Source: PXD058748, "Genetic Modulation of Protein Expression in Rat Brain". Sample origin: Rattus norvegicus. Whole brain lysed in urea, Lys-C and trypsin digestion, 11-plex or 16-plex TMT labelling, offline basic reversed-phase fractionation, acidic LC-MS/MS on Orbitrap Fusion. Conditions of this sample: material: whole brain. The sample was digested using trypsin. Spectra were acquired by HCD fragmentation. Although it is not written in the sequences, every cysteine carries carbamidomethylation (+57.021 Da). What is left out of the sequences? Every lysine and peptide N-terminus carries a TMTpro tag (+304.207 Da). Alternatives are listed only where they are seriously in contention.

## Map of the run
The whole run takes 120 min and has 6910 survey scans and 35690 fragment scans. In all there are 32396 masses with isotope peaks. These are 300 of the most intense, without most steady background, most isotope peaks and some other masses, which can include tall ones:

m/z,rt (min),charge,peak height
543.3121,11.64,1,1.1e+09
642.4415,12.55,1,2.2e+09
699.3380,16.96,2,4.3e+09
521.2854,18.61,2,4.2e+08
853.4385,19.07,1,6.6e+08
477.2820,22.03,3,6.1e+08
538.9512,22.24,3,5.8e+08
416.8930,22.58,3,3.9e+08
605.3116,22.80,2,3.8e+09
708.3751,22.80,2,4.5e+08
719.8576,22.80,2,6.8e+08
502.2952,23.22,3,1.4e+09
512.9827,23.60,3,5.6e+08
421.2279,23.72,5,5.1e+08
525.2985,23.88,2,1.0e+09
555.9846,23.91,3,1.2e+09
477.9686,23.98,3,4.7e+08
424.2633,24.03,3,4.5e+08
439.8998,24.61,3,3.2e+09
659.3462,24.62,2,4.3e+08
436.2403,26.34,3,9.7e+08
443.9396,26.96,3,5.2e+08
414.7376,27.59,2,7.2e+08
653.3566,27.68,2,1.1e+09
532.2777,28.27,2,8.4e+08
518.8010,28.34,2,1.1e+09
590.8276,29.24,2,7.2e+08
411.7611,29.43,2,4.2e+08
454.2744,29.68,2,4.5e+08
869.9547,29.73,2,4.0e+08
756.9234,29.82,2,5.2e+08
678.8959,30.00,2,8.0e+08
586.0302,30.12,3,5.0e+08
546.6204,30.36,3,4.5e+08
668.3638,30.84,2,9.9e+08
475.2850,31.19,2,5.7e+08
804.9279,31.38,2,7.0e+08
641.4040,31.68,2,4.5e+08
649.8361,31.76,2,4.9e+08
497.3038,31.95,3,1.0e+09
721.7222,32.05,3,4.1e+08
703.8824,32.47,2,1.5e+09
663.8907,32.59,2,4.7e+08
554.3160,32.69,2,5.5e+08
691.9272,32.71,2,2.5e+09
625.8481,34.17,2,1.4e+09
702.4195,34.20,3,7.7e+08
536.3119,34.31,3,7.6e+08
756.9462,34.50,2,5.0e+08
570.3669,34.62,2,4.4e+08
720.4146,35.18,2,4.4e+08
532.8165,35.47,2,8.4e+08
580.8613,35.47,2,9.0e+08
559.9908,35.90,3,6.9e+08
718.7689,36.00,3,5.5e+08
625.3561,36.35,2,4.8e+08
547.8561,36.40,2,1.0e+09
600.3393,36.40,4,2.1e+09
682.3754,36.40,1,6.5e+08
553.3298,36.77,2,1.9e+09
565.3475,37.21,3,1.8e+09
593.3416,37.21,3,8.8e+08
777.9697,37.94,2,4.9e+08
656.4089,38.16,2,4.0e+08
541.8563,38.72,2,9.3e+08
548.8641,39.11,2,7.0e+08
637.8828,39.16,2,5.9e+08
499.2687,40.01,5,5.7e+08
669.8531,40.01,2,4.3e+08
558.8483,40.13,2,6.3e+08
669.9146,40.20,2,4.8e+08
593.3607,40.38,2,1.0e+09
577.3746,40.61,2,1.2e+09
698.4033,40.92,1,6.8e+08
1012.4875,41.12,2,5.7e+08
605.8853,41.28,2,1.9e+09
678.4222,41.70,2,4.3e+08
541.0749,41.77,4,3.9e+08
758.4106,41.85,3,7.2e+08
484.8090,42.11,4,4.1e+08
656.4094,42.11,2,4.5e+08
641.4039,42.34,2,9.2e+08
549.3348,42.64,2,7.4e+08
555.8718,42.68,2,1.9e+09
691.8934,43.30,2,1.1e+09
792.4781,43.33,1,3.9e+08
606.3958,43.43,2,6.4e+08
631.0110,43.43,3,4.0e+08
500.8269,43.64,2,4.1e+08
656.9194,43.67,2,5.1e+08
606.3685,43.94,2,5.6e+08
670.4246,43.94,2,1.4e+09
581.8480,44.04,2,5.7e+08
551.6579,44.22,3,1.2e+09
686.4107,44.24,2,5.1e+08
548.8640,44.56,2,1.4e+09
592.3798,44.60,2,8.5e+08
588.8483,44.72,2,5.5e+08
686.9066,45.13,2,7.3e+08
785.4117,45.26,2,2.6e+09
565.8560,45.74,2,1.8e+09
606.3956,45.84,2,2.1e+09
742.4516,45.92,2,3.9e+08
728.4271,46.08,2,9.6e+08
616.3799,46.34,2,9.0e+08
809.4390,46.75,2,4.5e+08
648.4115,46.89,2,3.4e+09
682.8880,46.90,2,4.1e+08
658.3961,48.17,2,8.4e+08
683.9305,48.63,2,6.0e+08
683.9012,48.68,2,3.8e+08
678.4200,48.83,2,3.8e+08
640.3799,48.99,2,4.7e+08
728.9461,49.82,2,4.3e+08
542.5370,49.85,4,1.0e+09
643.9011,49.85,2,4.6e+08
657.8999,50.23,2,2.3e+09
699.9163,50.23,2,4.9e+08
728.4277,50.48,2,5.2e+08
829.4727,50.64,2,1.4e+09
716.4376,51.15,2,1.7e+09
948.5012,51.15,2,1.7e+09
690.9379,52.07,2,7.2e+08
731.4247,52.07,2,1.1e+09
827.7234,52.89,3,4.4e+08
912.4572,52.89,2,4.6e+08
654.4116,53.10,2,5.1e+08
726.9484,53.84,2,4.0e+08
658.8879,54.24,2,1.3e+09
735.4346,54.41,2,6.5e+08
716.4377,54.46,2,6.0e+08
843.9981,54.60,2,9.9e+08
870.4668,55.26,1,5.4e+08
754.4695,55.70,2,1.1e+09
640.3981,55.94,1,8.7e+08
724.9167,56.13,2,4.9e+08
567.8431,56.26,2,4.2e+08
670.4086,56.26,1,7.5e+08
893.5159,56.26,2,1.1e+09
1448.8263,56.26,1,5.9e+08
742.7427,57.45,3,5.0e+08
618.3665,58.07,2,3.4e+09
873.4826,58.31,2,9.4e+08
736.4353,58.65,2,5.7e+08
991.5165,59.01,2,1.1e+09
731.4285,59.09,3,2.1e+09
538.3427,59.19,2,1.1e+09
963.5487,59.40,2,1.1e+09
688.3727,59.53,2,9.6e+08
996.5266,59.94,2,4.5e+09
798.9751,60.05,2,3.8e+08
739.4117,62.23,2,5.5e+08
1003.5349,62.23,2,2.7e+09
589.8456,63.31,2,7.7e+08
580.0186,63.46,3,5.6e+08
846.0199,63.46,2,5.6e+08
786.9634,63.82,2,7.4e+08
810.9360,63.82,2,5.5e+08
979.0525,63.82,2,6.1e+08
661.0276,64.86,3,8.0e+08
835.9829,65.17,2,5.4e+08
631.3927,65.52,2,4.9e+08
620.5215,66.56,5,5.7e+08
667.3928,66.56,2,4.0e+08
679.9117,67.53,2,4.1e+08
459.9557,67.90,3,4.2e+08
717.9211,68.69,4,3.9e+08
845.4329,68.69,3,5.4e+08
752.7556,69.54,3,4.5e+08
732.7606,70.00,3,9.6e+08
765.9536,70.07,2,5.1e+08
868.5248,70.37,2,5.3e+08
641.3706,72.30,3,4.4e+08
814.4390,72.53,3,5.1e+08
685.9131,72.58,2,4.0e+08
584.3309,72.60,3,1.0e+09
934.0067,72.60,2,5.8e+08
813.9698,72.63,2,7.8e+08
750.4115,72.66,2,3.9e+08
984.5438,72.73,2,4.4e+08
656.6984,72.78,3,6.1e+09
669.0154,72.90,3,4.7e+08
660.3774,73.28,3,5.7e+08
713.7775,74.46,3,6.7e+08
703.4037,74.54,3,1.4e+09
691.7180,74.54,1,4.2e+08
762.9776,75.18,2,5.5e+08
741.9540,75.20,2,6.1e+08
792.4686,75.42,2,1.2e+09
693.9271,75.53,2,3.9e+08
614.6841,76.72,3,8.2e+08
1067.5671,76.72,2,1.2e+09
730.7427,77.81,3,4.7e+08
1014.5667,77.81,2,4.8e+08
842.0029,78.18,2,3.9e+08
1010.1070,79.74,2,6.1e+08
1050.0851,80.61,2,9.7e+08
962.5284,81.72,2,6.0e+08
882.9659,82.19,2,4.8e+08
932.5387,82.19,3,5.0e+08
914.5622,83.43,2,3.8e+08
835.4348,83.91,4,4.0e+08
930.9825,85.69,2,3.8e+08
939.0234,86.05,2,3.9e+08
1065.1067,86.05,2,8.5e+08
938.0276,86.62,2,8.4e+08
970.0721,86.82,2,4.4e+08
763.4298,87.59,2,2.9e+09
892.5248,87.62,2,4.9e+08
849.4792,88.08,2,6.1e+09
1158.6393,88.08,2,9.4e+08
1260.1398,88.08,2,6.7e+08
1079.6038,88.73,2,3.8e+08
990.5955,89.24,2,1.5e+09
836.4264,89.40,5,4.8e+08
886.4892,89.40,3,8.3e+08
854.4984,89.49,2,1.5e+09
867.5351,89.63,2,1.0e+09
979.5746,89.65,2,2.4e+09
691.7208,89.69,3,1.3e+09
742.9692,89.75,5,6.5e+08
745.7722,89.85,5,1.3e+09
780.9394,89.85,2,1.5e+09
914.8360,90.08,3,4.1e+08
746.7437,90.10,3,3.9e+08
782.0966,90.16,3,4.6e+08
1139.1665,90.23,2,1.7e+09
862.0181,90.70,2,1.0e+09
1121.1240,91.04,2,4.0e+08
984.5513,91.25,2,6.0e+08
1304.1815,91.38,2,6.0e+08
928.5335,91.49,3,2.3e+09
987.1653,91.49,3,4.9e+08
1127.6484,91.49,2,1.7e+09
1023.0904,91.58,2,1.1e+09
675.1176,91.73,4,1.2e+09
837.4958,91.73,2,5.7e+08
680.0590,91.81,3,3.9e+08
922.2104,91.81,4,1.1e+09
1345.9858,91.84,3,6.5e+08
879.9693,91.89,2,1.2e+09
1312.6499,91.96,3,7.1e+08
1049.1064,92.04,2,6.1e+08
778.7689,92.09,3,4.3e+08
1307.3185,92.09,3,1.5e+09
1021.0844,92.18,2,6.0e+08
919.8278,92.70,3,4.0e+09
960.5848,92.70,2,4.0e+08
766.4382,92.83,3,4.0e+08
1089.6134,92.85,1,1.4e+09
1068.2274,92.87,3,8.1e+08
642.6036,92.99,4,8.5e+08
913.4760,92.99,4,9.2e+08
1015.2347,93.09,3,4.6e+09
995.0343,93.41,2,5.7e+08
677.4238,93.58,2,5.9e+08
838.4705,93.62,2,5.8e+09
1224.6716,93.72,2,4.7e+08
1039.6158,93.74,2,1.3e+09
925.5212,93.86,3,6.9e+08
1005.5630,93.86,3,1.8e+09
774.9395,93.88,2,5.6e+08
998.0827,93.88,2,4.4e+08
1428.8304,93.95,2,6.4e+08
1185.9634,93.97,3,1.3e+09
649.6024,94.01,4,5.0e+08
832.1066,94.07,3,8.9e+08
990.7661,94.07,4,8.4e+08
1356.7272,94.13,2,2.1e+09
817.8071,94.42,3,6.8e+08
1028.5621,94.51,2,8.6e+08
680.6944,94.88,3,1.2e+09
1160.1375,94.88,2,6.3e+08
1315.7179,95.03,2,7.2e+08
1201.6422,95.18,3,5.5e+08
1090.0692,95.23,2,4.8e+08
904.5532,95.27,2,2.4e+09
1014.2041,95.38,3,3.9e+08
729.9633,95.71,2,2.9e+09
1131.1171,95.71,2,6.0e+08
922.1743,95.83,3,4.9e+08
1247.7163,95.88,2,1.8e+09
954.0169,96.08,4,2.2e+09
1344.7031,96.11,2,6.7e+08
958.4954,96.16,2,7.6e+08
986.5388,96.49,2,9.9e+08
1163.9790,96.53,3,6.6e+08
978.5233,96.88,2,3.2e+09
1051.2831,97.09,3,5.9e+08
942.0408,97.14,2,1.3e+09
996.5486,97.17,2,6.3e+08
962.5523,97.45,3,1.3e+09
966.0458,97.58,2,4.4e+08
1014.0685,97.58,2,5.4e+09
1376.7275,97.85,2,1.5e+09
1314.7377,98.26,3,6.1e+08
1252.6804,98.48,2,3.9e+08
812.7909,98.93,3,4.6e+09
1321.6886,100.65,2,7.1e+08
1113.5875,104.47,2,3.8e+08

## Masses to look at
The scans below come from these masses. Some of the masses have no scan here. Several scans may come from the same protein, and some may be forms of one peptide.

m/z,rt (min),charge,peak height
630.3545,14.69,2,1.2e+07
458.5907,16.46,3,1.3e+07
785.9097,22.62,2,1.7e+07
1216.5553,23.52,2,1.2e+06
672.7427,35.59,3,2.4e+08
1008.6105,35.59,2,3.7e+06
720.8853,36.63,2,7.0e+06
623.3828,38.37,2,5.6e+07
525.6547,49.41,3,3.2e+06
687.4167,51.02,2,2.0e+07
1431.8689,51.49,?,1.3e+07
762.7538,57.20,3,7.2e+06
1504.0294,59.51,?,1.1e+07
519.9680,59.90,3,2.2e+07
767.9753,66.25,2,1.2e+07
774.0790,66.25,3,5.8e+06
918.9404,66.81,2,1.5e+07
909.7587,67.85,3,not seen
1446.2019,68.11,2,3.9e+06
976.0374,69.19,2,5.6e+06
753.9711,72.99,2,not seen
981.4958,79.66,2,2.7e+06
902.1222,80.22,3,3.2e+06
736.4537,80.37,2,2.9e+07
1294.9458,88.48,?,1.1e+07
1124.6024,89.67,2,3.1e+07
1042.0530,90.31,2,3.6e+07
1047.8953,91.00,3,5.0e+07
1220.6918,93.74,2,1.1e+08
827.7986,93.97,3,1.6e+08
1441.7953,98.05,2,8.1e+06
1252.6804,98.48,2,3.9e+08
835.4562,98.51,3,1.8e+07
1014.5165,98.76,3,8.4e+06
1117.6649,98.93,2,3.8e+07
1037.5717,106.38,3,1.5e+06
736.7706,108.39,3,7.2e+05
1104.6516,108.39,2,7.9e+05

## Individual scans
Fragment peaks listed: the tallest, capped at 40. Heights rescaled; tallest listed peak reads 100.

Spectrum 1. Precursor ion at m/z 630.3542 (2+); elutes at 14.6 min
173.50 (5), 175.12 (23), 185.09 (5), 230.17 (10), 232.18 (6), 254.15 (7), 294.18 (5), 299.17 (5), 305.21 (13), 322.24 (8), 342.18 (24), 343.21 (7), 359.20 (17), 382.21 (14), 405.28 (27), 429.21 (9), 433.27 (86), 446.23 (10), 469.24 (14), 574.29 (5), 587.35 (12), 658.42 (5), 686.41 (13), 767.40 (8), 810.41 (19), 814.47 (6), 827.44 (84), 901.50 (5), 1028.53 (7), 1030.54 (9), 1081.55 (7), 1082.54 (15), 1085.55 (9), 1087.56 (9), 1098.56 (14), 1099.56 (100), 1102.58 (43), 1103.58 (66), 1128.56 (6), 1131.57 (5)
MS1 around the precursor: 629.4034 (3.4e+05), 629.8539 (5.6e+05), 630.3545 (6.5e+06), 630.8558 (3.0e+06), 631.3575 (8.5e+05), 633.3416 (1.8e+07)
Peak annotations: b1 (433.27), y8 (827.44), a1 (405.28), y3-NH3 (342.18), y1 (175.12), y8-NH3 (810.41), y3 (359.20), int. PGVQ (382.21), int. PGVQS (469.24), b4 (686.41), tag ion (305.21), b3 (587.35), y4 (446.23), y4-NH3 (429.21), int. PGV (254.15), b5 (814.47), y5 (574.29), b6 (901.50), int. SP (185.09), a4 (658.42)
Candidate sequences:
- QPGVQSPSR (prob. 99%)

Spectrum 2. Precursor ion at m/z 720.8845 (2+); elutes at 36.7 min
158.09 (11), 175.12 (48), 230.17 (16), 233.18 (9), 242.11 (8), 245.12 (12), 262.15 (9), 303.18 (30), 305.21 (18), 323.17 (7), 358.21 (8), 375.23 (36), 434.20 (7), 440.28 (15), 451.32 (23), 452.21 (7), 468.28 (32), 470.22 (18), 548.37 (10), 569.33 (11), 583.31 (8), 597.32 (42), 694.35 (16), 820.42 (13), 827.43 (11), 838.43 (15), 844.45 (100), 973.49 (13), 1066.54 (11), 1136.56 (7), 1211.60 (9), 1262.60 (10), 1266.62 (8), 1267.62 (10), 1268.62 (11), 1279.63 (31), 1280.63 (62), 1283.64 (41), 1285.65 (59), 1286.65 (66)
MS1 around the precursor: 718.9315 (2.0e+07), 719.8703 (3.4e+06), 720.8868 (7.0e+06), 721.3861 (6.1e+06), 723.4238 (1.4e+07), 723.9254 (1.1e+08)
Peak annotations: y8 (844.45), y1 (175.12), b2 (597.32), y3 (375.23), b1 (468.28), int. PGSVE (470.22), tag ion (305.21), b5 (838.43), a1 (440.28), y9 (973.49), b5-H2O (820.42), y2-NH3 (245.12), a2 (569.33), b7 (1066.54), y8-NH3 (827.43), y1-NH3 (158.09), y2 (262.15), int. PGS (242.11), int. PGSVEL (583.31), y3-NH3 (358.21)
Candidate sequences:
- YEPGSVELSR (prob. 99%)

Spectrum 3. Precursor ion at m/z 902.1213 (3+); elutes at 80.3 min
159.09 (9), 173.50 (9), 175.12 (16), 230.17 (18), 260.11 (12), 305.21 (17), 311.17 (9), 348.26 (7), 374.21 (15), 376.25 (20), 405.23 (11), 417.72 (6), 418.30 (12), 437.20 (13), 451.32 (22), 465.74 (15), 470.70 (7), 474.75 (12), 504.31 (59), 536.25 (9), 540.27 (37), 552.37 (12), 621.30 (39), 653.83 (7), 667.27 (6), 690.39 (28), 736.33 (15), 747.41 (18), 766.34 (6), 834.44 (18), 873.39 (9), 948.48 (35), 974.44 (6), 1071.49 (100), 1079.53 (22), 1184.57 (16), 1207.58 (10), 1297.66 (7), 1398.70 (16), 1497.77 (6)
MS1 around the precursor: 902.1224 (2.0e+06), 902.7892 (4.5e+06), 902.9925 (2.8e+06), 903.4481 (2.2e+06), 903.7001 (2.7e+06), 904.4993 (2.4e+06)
Peak annotations: y9 (1071.49), b2 (504.31), y5 (621.30), b6 (948.48), b3 (690.39), b7 (1079.53), b1 (376.25), b4 (747.41), b5 (834.44), tag ion (305.21), y10 (1184.57), y1 (175.12), y12 (1398.70), y6 (736.33), y7++ (437.20), int. MQ (260.11), y3 (405.23), b8 (1207.58), imm(W) (159.09), y9++ (536.25), y7 (873.39), a1 (348.26), y11 (1297.66), int. PTHDSE (667.27), y8 (974.44), y13 (1497.77)
Candidate sequences:
- AQWGSNMQVTLIPTHDSEVMR (prob. 99%)

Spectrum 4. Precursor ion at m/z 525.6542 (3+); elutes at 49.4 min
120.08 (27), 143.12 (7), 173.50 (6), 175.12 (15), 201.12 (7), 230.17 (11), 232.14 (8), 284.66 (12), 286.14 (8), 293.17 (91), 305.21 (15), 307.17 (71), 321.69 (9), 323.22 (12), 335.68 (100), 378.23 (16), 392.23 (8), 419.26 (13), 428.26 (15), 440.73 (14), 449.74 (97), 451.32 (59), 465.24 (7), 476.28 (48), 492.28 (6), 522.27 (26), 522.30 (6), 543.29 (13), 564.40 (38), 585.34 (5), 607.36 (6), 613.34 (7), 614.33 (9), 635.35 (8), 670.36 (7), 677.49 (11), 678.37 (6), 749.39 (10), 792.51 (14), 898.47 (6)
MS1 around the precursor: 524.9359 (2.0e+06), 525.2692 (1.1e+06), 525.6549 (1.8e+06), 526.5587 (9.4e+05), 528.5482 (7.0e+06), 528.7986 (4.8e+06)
Peak annotations: b4++ (335.68), b6++ (449.74), b3++ (307.17), y1 (451.32), b2 (476.28), y2 (564.40), tag ion (305.21), b6-H2O++ (440.73), y4 (792.51), b1 (419.26), y3 (677.49), b5++ (392.23), int. GID (286.14), b3 (613.34), b4 (670.36), b6 (898.47), a3 (585.34)
Candidate sequences:
- NGHGIDILK (prob. 99%)

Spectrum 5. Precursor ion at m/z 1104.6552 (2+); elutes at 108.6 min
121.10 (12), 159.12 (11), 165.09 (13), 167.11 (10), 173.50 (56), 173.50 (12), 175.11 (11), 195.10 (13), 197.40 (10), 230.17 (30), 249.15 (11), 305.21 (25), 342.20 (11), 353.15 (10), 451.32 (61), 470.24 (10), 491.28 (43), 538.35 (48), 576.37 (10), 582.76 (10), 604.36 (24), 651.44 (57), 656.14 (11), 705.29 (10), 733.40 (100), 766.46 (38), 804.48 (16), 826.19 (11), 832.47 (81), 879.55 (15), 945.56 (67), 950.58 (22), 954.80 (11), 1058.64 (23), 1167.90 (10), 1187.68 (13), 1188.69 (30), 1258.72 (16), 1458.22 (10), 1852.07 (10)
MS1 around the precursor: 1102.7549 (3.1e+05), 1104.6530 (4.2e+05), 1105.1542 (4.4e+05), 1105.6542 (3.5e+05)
Peak annotations: b4 (733.40), b5 (832.47), b6 (945.56), y1 (451.32), y3 (651.44), y2 (538.35), b2 (491.28), y4 (766.46), tag ion (305.21), b3 (604.36), b7 (1058.64), y6 (950.58), a5 (804.48), b9 (1258.72), y5 (879.55), b8 (1187.68), int. LEV (342.20), a3 (576.37)
Candidate sequences:
- GELEVLLEAAIDLSK (prob. 99%)

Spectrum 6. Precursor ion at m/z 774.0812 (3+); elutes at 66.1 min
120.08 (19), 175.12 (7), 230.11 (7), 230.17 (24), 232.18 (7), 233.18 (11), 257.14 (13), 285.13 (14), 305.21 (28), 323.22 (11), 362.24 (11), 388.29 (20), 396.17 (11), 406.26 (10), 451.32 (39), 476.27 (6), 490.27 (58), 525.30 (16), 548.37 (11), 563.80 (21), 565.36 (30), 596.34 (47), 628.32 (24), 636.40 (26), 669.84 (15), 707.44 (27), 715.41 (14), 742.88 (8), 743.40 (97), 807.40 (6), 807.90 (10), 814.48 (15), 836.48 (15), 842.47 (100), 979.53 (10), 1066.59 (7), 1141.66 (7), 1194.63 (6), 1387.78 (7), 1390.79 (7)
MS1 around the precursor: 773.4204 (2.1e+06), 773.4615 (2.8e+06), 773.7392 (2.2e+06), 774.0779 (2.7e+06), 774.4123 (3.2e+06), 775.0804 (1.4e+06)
Peak annotations: b5 (842.47), b4 (743.40), b6++ (490.27), b3 (596.34), y1 (451.32), y2 (565.36), tag ion (305.21), y4 (707.44), y3 (636.40), b8++ (628.32), b7++ (563.80), imm(F) (120.08), b2 (525.30), b9-H2O++ (669.84), a5 (814.48), y5 (836.48), a4 (715.41), int. HF (285.13), int. HF-CO (257.14), b1 (362.24), b6 (979.53), b11++ isotope (807.90), b10++ (742.88), int. TQ (230.11), b11++ (807.40), y8 (1194.63)
Candidate sequences:
- GYAFVHFETQEAANK (prob. 99%)

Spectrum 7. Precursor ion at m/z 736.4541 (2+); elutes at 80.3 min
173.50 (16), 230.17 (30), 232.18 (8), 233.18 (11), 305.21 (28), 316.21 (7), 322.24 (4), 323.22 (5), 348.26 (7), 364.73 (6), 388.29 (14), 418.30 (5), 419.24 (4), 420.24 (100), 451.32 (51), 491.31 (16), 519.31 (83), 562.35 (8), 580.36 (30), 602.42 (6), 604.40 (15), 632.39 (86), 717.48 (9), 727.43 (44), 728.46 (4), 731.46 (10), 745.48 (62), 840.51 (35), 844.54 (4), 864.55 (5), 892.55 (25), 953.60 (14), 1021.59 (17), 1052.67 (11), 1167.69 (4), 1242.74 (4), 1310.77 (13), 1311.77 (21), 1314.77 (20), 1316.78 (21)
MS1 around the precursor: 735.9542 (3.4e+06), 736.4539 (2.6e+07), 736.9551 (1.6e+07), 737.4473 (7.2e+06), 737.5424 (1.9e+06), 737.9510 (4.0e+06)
Peak annotations: b1 (420.24), b3 (632.39), b2 (519.31), b4 (745.48), y1 (451.32), y3 (727.43), y4 (840.51), y2 (580.36), tag ion (305.21), b5 (892.55), b6 (1021.59), a2 (491.31), a3 (604.40), y5 (953.60), y6 (1052.67), a4 (717.48), y2-H2O (562.35), a5 (864.55)
Candidate sequences:
- DVILFEK (prob. 99%)

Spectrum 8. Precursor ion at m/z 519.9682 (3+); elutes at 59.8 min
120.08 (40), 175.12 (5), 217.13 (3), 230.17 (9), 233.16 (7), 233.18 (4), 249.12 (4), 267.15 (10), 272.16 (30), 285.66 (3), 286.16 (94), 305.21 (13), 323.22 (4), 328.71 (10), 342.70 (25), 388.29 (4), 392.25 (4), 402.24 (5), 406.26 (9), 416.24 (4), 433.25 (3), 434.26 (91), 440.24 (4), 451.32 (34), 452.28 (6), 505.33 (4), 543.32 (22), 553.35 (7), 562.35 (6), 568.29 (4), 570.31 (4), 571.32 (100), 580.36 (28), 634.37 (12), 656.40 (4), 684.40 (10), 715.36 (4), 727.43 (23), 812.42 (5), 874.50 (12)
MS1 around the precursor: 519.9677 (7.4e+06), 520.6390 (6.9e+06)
Peak annotations: b2 (571.32), b2++ (286.16), b1 (434.26), imm(F) (120.08), y1 (451.32), y2 (580.36), b3++ (342.70), y3 (727.43), a2 (543.32), tag ion (305.21), y4 (874.50), b3 (684.40), a1 (406.26), y2-H2O (562.35), a3 (656.40), b4++ (416.24)
Candidate sequences:
- EHLFFEK (prob. 99%)

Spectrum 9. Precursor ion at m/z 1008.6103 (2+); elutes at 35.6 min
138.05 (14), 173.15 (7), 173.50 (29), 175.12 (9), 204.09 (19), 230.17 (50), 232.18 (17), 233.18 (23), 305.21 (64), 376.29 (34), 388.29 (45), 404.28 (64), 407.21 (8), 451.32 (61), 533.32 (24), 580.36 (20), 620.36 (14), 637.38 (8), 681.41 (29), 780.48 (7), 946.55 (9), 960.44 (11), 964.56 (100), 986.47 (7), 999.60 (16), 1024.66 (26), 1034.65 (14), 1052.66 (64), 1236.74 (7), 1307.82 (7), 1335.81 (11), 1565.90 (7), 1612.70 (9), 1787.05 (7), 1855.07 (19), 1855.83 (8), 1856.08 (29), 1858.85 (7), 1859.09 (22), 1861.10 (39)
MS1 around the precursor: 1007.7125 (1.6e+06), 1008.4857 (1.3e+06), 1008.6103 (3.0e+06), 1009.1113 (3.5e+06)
Peak annotations: y6 (964.56), tag ion (305.21), b4 (1052.66), b1 (404.28), y1 (451.32), a1 (376.29), y3 (681.41), a4 (1024.66), b2 (533.32), y2 (580.36), precursor-H2O++ (999.60), b4-H2O (1034.65), b3 (620.36), b7 (1335.81), y6-H2O (946.55), a7 (1307.82), b6 (1236.74), y4 (780.48), b9 (1565.90)
Candidate sequences:
- VESKPSVTEK (prob. 99%)

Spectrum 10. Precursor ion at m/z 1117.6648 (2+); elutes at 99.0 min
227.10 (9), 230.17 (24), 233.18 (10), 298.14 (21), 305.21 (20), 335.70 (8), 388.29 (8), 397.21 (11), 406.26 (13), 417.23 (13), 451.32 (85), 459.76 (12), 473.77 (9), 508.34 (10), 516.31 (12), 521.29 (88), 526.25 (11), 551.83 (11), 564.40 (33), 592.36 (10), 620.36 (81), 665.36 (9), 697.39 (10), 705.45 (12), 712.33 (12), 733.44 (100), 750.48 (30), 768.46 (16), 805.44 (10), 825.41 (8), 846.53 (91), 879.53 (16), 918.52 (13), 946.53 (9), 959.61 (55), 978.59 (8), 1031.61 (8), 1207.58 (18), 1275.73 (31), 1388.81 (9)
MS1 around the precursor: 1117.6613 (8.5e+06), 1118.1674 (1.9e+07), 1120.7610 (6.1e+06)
Peak annotations: b4 (733.44), b5 (846.53), b2 (521.29), y1 (451.32), b3 (620.36), b6 (959.61), y2 (564.40), y8 (1275.73), y3 (750.48), int. PEA (298.14), tag ion (305.21), y4 (879.53), b1 (406.26), int. PEAVEW (712.33), a4 (705.45), int. PEAVE (526.25), int. PEAV (397.21), a3 (592.36), int. PE (227.10), y9 (1388.81), y5 (978.59)
Candidate sequences:
- TDVIILPEAVEWIK (prob. 99%)

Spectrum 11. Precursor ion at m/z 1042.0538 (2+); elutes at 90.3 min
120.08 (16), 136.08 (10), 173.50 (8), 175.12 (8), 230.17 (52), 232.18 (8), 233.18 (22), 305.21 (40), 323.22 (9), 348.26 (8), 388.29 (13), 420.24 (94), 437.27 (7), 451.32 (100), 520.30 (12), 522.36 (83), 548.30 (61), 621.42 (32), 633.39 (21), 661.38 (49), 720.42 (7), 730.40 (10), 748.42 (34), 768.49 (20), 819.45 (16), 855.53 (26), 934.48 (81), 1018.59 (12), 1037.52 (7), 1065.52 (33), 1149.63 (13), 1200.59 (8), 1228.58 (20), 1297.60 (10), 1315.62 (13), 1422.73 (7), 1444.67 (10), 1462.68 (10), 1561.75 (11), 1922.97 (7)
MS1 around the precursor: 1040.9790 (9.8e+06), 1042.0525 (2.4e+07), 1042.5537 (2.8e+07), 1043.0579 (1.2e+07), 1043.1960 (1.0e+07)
Peak annotations: y1 (451.32), b1 (420.24), y2 (522.36), b6 (934.48), b2 (548.30), b3 (661.38), tag ion (305.21), b4 (748.42), b7 (1065.52), y3 (621.42), y5 (855.53), a3 (633.39), y4 (768.49), b8 (1228.58), b5 (819.45), imm(F) (120.08), y7 (1149.63), b9 (1315.62), y6 (1018.59), a2 (520.30), b11 (1561.75), imm(Y) (136.08), b10 (1462.68), b10-H2O (1444.67), b4-H2O (730.40), b9-H2O (1297.60), a8 (1200.59), a7 (1037.52), y10 (1422.73), a4 (720.42)
Candidate sequences:
- DQLSADMYSFVAK (prob. 99%)

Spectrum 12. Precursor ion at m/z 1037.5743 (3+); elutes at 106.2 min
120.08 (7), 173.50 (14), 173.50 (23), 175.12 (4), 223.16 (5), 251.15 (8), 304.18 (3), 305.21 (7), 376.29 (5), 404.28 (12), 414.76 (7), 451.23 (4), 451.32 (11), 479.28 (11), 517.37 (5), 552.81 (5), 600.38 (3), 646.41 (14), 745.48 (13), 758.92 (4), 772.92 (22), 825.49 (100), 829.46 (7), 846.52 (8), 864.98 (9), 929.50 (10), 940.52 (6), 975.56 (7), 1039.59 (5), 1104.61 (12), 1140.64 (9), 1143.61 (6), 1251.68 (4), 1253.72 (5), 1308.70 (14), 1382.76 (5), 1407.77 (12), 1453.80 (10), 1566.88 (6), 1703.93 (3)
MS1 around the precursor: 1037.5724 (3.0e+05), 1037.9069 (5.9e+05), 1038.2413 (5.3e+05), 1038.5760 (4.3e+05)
Peak annotations: y8 (825.49), b11++ (772.92), b9 (1308.70), b3 (646.41), b4 (745.48), b7 (1104.61), b1 (404.28), b10 (1407.77), y14 (1453.80), b14++ (929.50), y11 (1140.64), b13++ (864.98), int. HL (251.15), b5 (846.52), b6 (975.56), b12++ (829.46), imm(F) (120.08), tag ion (305.21), y15 (1566.88), y9 (940.52), b18++ (1143.61), int. HL-CO (223.16), y13 (1382.76), y12 (1253.72), y10 (1039.59), b2 (517.37), a1 (376.29), y1 (175.12), b8 (1251.68), int. HLAE (451.23), y16 (1703.93), y6 (600.38)
Candidate sequences:
- VLEVTEEFGVHLAELTVDPQGALAIR (prob. 99%)

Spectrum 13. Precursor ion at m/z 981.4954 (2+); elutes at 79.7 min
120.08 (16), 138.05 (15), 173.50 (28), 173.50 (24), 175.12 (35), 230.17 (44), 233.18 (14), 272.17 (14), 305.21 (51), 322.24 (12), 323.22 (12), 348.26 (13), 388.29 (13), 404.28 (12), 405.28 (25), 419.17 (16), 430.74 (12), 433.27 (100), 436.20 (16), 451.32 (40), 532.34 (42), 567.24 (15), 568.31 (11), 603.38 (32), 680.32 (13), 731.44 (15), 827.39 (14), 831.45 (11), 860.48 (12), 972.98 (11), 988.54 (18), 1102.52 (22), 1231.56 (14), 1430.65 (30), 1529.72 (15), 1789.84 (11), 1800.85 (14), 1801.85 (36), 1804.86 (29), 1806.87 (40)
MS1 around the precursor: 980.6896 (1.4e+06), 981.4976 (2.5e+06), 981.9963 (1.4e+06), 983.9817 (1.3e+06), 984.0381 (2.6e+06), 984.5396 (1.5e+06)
Peak annotations: b1 (433.27), tag ion (305.21), b2 (532.34), y1 (175.12), b3 (603.38), y11 (1430.65), a1 (405.28), y8 (1102.52), b6 (988.54), y3-NH3 (419.17), y3 (436.20), imm(F) (120.08), b4 (731.44), y4 (567.24), y12 (1529.72), y9 (1231.56), y6 (827.39), y5 (680.32), b5 (860.48), precursor-NH3++ (972.98)
Candidate sequences:
- QVAQEQFFLMCTR (prob. 99%)

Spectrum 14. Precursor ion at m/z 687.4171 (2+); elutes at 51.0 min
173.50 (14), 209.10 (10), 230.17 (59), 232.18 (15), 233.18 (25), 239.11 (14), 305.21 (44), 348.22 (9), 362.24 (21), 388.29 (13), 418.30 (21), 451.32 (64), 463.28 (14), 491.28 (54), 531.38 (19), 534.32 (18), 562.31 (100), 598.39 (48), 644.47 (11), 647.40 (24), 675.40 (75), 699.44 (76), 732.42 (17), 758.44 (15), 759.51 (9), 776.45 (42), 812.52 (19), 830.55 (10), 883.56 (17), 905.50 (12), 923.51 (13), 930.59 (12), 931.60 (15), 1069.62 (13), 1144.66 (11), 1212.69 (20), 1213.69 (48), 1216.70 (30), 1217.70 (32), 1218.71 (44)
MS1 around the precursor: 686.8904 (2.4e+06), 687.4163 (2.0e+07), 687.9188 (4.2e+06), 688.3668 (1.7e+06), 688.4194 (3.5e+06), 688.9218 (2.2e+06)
Peak annotations: b3 (562.31), y3 (699.44), b4 (675.40), y1 (451.32), b2 (491.28), y2 (598.39), tag ion (305.21), b5 (776.45), a4 (647.40), b1 (362.24), y4 (812.52), a3 (534.32), y5 (883.56), b5-H2O (758.44), a2 (463.28), b6 (923.51), b6-H2O (905.50)
Candidate sequences:
- GEAITFK (prob. 99%)

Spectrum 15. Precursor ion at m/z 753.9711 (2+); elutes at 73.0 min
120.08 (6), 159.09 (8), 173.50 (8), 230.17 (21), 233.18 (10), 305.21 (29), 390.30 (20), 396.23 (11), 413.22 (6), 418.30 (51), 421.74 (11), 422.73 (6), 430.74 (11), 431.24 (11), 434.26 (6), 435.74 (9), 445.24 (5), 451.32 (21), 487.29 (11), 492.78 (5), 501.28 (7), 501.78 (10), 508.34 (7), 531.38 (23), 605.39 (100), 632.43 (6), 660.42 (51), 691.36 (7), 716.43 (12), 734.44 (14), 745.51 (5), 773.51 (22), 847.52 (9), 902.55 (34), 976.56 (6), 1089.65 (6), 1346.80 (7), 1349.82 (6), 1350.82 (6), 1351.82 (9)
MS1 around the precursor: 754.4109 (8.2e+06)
Peak annotations: y3 (605.39), b1 (418.30), b3 (660.42), b5 (902.55), tag ion (305.21), b2 (531.38), b4 (773.51), y1 (451.32), a1 (390.30), y4 (734.44), y4-H2O (716.43), y5 (847.52), y2 (508.34), a3 (632.43), y6 (976.56), y7 (1089.65), a4 (745.51)
Candidate sequences:
- LLEIEPGK (prob. 99%)

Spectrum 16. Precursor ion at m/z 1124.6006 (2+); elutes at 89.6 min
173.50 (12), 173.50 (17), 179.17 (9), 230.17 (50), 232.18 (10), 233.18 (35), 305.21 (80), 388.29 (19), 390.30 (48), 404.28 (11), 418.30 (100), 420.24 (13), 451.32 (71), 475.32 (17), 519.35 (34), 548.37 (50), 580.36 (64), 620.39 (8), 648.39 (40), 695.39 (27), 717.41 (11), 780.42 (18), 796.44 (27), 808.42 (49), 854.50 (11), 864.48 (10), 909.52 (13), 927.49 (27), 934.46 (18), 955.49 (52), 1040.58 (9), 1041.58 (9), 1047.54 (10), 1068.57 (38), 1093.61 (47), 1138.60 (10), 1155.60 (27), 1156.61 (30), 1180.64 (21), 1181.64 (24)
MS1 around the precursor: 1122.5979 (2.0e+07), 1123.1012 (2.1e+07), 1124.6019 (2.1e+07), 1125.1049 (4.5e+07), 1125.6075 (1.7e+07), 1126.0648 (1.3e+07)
Peak annotations: b1 (418.30), tag ion (305.21), y1 (451.32), y2 (580.36), b5 (955.49), b4 (808.42), a1 (390.30), y7 (1093.61), b3 (648.39), b6 (1068.57), b2 (519.35), b7 isotope (1156.61), y4 (796.44), b7 (1155.60), y3 (695.39), a5 (927.49), y8 isotope (1181.64), y8 (1180.64), a4 (780.42), y5 (909.52), a6 isotope (1041.58), a6 (1040.58), a3 (620.39)
Candidate sequences:
- LTECFLSPSLTDEK (prob. 99%)

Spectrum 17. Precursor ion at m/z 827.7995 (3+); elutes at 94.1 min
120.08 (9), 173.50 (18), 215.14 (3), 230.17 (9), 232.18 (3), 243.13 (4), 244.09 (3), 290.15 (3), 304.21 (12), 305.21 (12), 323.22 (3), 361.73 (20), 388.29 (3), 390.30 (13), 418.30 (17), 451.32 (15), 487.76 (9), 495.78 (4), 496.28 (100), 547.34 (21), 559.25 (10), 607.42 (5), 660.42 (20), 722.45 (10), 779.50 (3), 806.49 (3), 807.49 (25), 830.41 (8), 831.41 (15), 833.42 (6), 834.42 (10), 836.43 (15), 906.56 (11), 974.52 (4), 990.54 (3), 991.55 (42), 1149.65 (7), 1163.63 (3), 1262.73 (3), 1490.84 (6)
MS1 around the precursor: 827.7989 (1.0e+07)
Peak annotations: y6++ (496.28), y6 (991.55), b4 (807.49), b2 (547.34), y3++ (361.73), b3 (660.42), b1 (418.30), y1 (451.32), a1 (390.30), tag ion (305.21), y2++ (304.21), b5 (906.56), y3 (722.45), imm(F) (120.08), y6-NH3++ (487.76), b8 (1149.65), b11 (1490.84), y2 (607.42), y6-NH3 (974.52), int. EL (243.13), a4 (779.50), b9 (1262.73), int. GGE (244.09), int. EL-CO (215.14)
Candidate sequences:
- IELFVGGELIDPGDDRK (prob. 99%)

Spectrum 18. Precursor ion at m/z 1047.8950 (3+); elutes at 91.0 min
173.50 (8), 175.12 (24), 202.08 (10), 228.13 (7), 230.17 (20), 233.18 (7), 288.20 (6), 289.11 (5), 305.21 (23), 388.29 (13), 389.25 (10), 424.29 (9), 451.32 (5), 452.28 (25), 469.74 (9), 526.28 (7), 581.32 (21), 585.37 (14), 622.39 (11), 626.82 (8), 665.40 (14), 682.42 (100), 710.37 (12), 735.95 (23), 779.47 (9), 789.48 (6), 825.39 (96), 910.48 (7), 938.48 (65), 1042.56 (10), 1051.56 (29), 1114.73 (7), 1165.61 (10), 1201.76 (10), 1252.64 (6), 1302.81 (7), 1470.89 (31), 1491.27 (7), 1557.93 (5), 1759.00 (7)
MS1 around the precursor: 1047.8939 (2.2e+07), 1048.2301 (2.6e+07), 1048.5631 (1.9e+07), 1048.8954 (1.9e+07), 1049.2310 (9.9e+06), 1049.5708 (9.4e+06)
Peak annotations: y6 (682.42), b4 (825.39), b5 (938.48), y11 (1470.89), b6 (1051.56), b1 (452.28), y1 (175.12), y11++ (735.95), tag ion (305.21), b2 (581.32), y5 (585.37), y6-NH3 (665.40), b3 (710.37), int. NS (202.08), b7 (1165.61), y3 (389.25), y8 (1201.76), y12++ (779.47), a1 (424.29), y9 (1302.81), a5 (910.48), int. IN (228.13), y7 (1114.73), y14 (1759.00), int. PATSK (789.48), y2 (288.20), b8 (1252.64), int. SNS (289.11), y12 (1557.93)
Candidate sequences:
- FEEDIINSMSNSPATSKPPVTLR (prob. 99%)

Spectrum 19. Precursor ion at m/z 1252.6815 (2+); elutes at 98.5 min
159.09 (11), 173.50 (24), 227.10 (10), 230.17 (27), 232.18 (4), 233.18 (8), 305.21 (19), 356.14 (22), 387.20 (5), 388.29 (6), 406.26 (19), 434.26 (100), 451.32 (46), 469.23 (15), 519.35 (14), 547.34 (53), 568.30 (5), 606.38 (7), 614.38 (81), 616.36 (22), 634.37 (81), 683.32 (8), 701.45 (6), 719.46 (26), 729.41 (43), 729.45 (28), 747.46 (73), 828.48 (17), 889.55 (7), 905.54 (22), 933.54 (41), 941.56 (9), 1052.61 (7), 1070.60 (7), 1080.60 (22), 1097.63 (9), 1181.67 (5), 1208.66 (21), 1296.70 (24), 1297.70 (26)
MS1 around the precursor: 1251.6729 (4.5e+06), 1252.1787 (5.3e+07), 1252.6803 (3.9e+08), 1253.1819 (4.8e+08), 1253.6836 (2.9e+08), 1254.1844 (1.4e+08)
Peak annotations: b1 (434.26), y2 (614.38), b3 (634.37), b4 (747.46), b2 (547.34), y1 (451.32), y3 (729.41), b5 (933.54), b4-H2O (729.45), a4 (719.46), y8 isotope (1297.70), y8 (1296.70), b6 (1080.60), a5 (905.54), b3-H2O (616.36), int. PEE (356.14), b7 (1208.66), a1 (406.26), tag ion (305.21), y4 (828.48), int. PEEL (469.23), a2 (519.35), imm(W) (159.09), int. PE (227.10), y5 (941.56), int. PEELVD (683.32), a3 (606.38), a6 (1052.61), y6 (1070.60), int. PEELV (568.30), int. SLW (387.20)
Candidate sequences:
- EISLWFQPEELVDYK (prob. 99%)

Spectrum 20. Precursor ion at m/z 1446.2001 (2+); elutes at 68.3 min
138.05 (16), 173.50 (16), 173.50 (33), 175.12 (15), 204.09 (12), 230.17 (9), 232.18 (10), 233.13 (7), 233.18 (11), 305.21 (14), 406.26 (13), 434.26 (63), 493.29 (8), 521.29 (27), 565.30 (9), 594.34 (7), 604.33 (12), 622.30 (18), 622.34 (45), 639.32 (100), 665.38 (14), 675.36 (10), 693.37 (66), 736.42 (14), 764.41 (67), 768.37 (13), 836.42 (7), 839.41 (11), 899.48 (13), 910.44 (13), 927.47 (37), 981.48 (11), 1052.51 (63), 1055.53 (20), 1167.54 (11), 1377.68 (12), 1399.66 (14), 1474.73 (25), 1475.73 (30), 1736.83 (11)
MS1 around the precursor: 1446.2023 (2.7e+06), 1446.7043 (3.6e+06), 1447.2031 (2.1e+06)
Peak annotations: y5 (639.32), b5 (764.41), b4 (693.37), y10 (1052.51), b1 (434.26), b3 (622.34), b6 (927.47), y14 isotope (1475.73), b2 (521.29), y14 (1474.73), b7 (1055.53), y5-NH3 (622.30), y1 (175.12), b11-H2O (1399.66), a4 (665.38), tag ion (305.21), a5 (736.42), a1 (406.26), y8 (910.44), a6 (899.48), y6 (768.37), b3-H2O (604.33), y13 (1377.68), y11 (1167.54), y7 (839.41), y9 (981.48), b4-H2O (675.36), int. PPIDAA (565.30), a2 (493.29), a3 (594.34)
Candidate sequences:
- ESTAAYQTSSSPPIDAAAAEPYGFR (prob. 99%)

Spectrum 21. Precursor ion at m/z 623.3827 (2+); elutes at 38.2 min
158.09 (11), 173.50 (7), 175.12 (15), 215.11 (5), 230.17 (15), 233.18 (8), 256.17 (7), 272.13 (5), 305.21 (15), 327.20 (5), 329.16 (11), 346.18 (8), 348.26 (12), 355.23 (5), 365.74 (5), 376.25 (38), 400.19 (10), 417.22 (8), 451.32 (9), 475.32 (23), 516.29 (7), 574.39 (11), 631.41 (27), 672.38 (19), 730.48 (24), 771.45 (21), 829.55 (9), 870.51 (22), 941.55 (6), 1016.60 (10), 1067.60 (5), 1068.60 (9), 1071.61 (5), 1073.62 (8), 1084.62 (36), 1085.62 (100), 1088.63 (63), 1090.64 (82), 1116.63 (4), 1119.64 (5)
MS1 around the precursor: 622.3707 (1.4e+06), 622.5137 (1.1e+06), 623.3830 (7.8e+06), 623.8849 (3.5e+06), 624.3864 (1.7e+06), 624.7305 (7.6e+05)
Peak annotations: b1 (376.25), b4 (631.41), b5 (730.48), b2 (475.32), y10 (870.51), y9 (771.45), y8 (672.38), y1 (175.12), tag ion (305.21), a1 (348.26), b3 (574.39), y4-NH3 (329.16), y1-NH3 (158.09), y5-NH3 (400.19), b6 (829.55), y4 (346.18), y5 (417.22), int. VVG (256.17), y6 (516.29), y3-NH3 (272.13), y2-NH3 (215.11), int. GVVA (327.20), int. VVGV (355.23)
Candidate sequences:
- AVVGVVAGGGR (prob. 99%)

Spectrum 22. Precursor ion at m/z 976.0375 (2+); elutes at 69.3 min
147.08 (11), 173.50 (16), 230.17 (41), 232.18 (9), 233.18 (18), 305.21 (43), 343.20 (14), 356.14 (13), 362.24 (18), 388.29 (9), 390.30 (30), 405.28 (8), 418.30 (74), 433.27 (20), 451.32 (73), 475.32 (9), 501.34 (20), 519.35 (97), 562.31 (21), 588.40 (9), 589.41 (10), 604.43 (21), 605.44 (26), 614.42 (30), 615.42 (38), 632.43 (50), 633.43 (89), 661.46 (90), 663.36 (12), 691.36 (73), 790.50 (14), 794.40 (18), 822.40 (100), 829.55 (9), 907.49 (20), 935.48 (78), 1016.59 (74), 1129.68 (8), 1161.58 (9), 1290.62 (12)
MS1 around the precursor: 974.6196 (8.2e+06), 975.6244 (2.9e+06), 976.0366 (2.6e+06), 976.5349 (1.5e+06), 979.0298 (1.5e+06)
Peak annotations: b5 (822.40), y3 (661.46), b6 (935.48), y6 (1016.59), b4 (691.36), y1 (451.32), tag ion (305.21), b3 (562.31), a6 (907.49), b2 (433.27), b1 (362.24), a5 (794.40), y4 (790.50), int. PEE (356.14), a4 (663.36), b9 (1290.62), b8 (1161.58), a2 (405.28), y7 (1129.68)
Candidate sequences:
- GAEEMLPEEPLK (prob. 99%)

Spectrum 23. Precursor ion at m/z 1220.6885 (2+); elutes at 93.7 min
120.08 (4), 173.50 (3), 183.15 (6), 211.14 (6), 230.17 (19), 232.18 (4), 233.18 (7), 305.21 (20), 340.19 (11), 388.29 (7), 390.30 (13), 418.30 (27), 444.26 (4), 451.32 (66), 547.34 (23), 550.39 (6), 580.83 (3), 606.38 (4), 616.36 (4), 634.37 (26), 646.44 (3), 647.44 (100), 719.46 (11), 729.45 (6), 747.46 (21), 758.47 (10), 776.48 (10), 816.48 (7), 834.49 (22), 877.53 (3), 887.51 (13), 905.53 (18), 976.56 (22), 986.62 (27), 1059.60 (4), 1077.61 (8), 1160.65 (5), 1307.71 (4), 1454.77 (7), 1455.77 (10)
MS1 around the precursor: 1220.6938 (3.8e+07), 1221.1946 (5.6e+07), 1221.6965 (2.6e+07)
Peak annotations: y3 (647.44), y1 (451.32), b1 (418.30), y6 (986.62), b3 (634.37), b2 (547.34), b7 (976.56), b5 (834.49), b4 (747.46), tag ion (305.21), b6 (905.53), a1 (390.30), b6-H2O (887.51), int. EPL (340.19), a4 (719.46), y4-H2O (758.47), b11 isotope (1455.77), y4 (776.48), b8 (1077.61), b5-H2O (816.48), b11 (1454.77), y2 (550.39), b4-H2O (729.45), int. PL-CO (183.15), int. PL (211.14), b9-H2O (1160.65), b3-H2O (616.36), b8-H2O (1059.60), b10-H2O (1307.71), a3 (606.38), imm(F) (120.08), a6 (877.53)
Candidate sequences:
- LESLSAATTFEPLEPVK (prob. 99%)

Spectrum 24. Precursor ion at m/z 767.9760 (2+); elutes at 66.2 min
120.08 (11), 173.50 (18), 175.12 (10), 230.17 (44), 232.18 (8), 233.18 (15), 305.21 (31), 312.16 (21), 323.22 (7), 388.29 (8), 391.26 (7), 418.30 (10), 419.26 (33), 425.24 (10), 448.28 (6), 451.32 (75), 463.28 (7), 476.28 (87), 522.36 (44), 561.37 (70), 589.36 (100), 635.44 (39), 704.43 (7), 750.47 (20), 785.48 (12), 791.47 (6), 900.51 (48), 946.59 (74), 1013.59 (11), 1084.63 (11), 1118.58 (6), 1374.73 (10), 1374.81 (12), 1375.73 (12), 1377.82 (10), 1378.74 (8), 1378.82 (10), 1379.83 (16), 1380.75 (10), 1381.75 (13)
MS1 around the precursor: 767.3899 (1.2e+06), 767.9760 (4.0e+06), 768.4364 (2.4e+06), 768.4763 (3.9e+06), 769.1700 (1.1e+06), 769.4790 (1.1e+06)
Peak annotations: b3 (589.36), b2 (476.28), y1 (451.32), y6 (946.59), a3 (561.37), b6 (900.51), y2 (522.36), y3 (635.44), b1 (419.26), tag ion (305.21), int. PVD (312.16), y4 (750.47), b5 (785.48), b7 (1013.59), b8 (1084.63), int. LPVD (425.24), a1 (391.26), a2 (448.28)
Candidate sequences:
- NGLPVDIAK (prob. 99%)

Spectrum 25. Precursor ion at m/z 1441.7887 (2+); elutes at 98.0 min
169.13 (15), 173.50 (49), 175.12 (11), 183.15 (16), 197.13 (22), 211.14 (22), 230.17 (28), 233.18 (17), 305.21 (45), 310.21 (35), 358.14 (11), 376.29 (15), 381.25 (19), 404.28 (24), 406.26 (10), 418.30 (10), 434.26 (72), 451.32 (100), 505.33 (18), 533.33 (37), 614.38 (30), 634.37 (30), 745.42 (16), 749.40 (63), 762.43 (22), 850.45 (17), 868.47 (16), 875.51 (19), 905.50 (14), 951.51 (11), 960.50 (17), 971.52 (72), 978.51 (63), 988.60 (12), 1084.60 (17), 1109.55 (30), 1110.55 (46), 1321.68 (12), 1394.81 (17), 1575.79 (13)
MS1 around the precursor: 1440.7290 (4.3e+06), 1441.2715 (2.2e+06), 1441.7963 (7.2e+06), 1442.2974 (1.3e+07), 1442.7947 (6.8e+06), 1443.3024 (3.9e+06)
Peak annotations: y1 (451.32), y5 (971.52), b1 (434.26), b6 (978.51), b4 (749.40), tag ion (305.21), b2 (533.33), int. PLV (310.21), b3 (634.37), b7 (1109.55), y2 (614.38), int. PV (197.13), int. PL (211.14), int. PLVA (381.25), a2 (505.33), b5 (850.45), b6-H2O (960.50), y6 (1084.60), int. PL-CO (183.15), y3 (745.42), int. PV-CO (169.13), int. PEM (358.14), a1 (406.26)
Candidate sequences:
- EVTDTQMPLVAPVILPEMYK (prob. 90%)

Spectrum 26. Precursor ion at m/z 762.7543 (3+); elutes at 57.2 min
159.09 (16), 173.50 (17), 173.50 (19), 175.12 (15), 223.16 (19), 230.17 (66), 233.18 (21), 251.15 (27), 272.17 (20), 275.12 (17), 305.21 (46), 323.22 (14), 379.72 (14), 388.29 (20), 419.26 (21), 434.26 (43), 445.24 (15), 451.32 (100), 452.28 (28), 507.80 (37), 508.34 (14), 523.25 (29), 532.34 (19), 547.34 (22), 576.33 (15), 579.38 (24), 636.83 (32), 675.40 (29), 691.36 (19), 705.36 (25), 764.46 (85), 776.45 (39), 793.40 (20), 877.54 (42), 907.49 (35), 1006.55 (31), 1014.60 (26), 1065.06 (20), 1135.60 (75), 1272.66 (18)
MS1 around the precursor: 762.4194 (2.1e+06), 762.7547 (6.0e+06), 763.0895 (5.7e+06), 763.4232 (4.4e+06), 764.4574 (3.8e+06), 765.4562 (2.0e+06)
Peak annotations: y1 (451.32), y4 (764.46), b7 (1135.60), tag ion (305.21), b1 (434.26), y5 (877.54), b4 (776.45), y6++ (507.80), b5 (907.49), b8++ (636.83), b6 (1006.55), b3 (675.40), int. HL (251.15), y6 (1014.60), b9++ (705.36), y2 (579.38), b2 (547.34), int. HL-CO (223.16), b8 (1272.66), int. HH (275.12), y7++ (576.33)
Candidate sequences:
- ELQTMVEHHLGQQK (prob. 99%)

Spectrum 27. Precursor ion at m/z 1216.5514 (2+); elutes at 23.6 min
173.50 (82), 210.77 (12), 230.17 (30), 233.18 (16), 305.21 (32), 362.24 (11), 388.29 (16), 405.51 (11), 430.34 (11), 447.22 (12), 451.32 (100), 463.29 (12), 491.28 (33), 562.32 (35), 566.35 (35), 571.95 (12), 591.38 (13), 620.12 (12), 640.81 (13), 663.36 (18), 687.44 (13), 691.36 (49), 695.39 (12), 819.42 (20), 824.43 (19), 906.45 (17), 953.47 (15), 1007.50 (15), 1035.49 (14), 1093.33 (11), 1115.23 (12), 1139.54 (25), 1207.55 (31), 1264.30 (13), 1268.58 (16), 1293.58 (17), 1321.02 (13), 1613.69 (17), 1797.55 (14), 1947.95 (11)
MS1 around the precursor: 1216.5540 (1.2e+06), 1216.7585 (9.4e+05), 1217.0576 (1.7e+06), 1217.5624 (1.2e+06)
Peak annotations: y1 (451.32), b4 (691.36), y2 (566.35), b3 (562.32), b2 (491.28), tag ion (305.21), precursor-H2O++ (1207.55), y7 (1139.54), b5 (819.42), y4 (824.43), a4 (663.36), y11 (1613.69), b9 (1293.58), b6 (906.45), y8 (1268.58), a7 (1007.50), y5 (953.47), b7 (1035.49), y3 (695.39), a2 (463.29), b1 (362.24)
Candidate sequences:
- GEAEQSEEEGEEEEDK (prob. 99%)

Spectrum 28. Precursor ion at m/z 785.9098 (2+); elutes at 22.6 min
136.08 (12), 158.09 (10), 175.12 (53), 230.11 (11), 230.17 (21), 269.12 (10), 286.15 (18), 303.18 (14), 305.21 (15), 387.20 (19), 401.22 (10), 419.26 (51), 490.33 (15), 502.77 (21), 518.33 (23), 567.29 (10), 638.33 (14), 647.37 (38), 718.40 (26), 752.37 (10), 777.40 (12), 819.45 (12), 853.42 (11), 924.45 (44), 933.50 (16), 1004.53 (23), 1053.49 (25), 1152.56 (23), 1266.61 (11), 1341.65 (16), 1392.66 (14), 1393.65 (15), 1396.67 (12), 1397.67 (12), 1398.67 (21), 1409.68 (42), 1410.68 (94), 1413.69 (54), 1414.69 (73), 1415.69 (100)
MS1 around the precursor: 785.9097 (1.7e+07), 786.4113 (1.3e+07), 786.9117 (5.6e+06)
Peak annotations: y1 (175.12), b1 (419.26), y8 (924.45), b3 (647.37), b4 (718.40), y9 (1053.49), b7 (1004.53), y10 (1152.56), b2 (518.33), y3-NH3 (387.20), y2-NH3 (286.15), b6 (933.50), a2 (490.33), tag ion (305.21), y5 (638.33), y2 (303.18), b5 (819.45), imm(Y) (136.08), precursor-NH3++ (777.40), y7 (853.42), int. TQ (230.11), y4 (567.29), y6 (752.37), y1-NH3 (158.09)
Candidate sequences:
- NVEATNAYTQR (prob. 99%)

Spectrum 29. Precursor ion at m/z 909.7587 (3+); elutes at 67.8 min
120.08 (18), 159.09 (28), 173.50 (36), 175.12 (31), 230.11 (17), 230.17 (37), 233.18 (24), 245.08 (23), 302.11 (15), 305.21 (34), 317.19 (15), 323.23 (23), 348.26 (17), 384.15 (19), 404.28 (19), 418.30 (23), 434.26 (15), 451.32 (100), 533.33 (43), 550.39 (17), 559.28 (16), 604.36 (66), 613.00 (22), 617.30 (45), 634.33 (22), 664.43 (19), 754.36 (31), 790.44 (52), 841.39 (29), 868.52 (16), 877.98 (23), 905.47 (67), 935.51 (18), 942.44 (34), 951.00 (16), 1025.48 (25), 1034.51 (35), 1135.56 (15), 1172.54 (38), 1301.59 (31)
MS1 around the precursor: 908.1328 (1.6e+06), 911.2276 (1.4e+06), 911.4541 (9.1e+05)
Peak annotations: b5 (905.47), b3 (604.36), b4 (790.44), y6 (617.30), b2 (533.33), y11-CH4SO (1172.54), b6 (1034.51), y9 (942.44), tag ion (305.21), y1 (175.12), y7 (754.36), y12-CH4SO (1301.59), y8 (841.39), imm(W) (159.09), y10-CH4SO (1025.48), int. DE (245.08), b1 (418.30), imm(F) (120.08), int. TQ (230.11), b7 (1135.56), int. WD (302.11), y3 (317.19)
Candidate sequences:
- LDAWDETQVEFM[Oxidation]TSHGNEAAR (prob. 99%)

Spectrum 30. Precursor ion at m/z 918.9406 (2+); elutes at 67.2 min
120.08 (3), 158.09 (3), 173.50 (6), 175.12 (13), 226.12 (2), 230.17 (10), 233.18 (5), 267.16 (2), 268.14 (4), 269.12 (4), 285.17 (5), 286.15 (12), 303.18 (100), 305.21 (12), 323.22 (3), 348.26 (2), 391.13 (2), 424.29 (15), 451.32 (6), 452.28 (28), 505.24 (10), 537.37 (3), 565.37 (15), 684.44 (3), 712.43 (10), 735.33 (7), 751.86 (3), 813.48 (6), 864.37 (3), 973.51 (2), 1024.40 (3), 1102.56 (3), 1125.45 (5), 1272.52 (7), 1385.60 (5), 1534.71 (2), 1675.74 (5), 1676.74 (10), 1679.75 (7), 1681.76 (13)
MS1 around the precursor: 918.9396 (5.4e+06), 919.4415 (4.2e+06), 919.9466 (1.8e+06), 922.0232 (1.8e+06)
Peak annotations: y2 (303.18), b1 (452.28), b2 (565.37), a1 (424.29), y1 (175.12), y2-NH3 (286.15), tag ion (305.21), y4 (505.24), b3 (712.43), y10 (1272.52), y6 (735.33), b4 (813.48), y9 (1125.45), y11 (1385.60), y2-H2O (285.17), a3 (684.44), imm(F) (120.08), b6 (1102.56), y7 (864.37), y8 (1024.40), y1-NH3 (158.09), a2 (537.37), b5 (973.51), int. TCE (391.13), b10 (1534.71)
Candidate sequences:
- FLFTCETESDQR (prob. 99%)

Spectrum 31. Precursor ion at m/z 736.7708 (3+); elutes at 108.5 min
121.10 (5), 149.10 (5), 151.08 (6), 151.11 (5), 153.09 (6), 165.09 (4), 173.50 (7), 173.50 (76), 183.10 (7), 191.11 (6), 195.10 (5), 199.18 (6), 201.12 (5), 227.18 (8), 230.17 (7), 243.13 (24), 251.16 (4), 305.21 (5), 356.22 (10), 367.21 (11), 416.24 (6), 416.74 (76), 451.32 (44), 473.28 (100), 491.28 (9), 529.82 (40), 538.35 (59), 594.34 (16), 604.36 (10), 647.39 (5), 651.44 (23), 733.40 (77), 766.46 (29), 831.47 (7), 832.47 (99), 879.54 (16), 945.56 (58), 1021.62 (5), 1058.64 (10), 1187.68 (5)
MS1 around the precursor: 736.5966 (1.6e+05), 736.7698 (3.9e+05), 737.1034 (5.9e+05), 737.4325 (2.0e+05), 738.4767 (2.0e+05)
Same neutral mass as scan 5, at another charge and at about the same time. Recurring here: scan 5's b6, b7, b8, y1, y2, y3, y4 and y5.
Peak annotations: b5 (832.47), b4 (733.40), y2 (538.35), b6 (945.56), y1 (451.32), y4 (766.46), int. EL (243.13), y3 (651.44), y5 (879.54), int. LLE (356.22), b3 (604.36), b7 (1058.64), b2 (491.28), int. LL (227.18), int. LL-CO (199.18), y7 (1021.62), b8 (1187.68), int. LS (201.12), tag ion (305.21)
Candidate sequences:
- GELEVLLEAAIDLSK (prob. 99%)

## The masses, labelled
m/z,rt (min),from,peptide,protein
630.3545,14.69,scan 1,QPGVQSPSR,Map1b
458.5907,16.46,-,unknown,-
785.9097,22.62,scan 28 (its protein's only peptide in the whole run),NVEATNAYTQR,Luzp1 (rests on one peptide)
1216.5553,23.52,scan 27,GEAEQSEEEGEEEEDK,Map1b
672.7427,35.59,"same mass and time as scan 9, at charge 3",VESKPSVTEK,Map1b
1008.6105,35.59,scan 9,VESKPSVTEK,Map1b
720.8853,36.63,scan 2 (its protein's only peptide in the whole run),YEPGSVELSR,Tmem38a (rests on one peptide)
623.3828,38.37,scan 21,AVVGVVAGGGR,Rpl8
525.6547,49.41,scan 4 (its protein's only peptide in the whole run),NGHGIDILK,Tnfrsf21 (rests on one peptide)
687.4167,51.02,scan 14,GEAITFK,Cert1
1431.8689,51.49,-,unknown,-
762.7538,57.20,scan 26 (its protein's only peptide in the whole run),ELQTMVEHHLGQQK,Ppp1r1a (rests on one peptide)
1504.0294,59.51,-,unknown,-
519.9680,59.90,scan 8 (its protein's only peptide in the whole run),EHLFFEK,Rps6ka5 (rests on one peptide)
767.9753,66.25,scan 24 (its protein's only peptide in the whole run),NGLPVDIAK,Cc2d1a (rests on one peptide)
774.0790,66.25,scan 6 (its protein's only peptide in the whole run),GYAFVHFETQEAANK,Pabpc4 (rests on one peptide)
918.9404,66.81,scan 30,FLFTCETESDQR,Adap1
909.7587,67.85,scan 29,LDAWDETQVEFM[Oxidation]TSHGNEAAR,Adap1
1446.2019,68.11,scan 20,ESTAAYQTSSSPPIDAAAAEPYGFR,Map1b
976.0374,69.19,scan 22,GAEEMLPEEPLK,Erap1
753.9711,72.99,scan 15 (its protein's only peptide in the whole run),LLEIEPGK,Rab39a (rests on one peptide)
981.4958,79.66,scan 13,QVAQEQFFLMCTR,Usp9x
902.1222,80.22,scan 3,AQWGSNMQVTLIPTHDSEVMR,Map1b
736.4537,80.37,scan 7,DVILFEK,Plg
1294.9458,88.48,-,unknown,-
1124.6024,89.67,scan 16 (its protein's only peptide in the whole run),LTECFLSPSLTDEK,Pde10a (rests on one peptide)
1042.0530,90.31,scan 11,DQLSADMYSFVAK,Arhgap44
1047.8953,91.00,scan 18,FEEDIINSMSNSPATSKPPVTLR,Pcbp3
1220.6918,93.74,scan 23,LESLSAATTFEPLEPVK,Nup93
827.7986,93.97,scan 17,IELFVGGELIDPGDDRK,Usp9x
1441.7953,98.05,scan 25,EVTDTQMPLVAPVILPEMYK,Ipo9
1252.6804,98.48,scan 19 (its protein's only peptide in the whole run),EISLWFQPEELVDYK,Nme1 (rests on one peptide)
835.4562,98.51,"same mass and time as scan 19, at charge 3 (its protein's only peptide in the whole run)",EISLWFQPEELVDYK,Nme1 (rests on one peptide)
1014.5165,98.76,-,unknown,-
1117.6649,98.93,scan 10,TDVIILPEAVEWIK,Erap1
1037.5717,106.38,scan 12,VLEVTEEFGVHLAELTVDPQGALAIR,Ipo9
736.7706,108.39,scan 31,GELEVLLEAAIDLSK,Usp9x
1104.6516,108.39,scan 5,GELEVLLEAAIDLSK,Usp9x

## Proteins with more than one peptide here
- Scans 1, 3, 9, 20 and 27: 5 peptides of Microtubule-associated protein 1B (Map1b, P15205). These scans cover residues 596-605, 1004-1019, 1065-1073, 1802-1826 and 2403-2423 of its 2461 residues.
- Scans 5, 13, 17 and 31: 3 peptides of ubiquitinyl hydrolase 1 (Usp9x, A0A0G2K2C7). These scans cover residues 92-106, 937-953 and 1335-1347 of its 2559 residues.
- Scans 10 and 22: 2 peptides of Endoplasmic reticulum aminopeptidase 1 (Erap1, Q9JJ22). These scans cover residues 99-110 and 575-588 of its 930 residues.
- Scans 12 and 25: 2 peptides of Importin 9 (Ipo9, D4A857). These scans cover residues 49-74 and 176-195 of its 1041 residues.
- Scans 29 and 30: 2 peptides of ArfGAP with dual PH domains 1 (Adap1, A0A8I5ZRW6). These scans cover residues 112-132 and 384-395 of its 424 residues.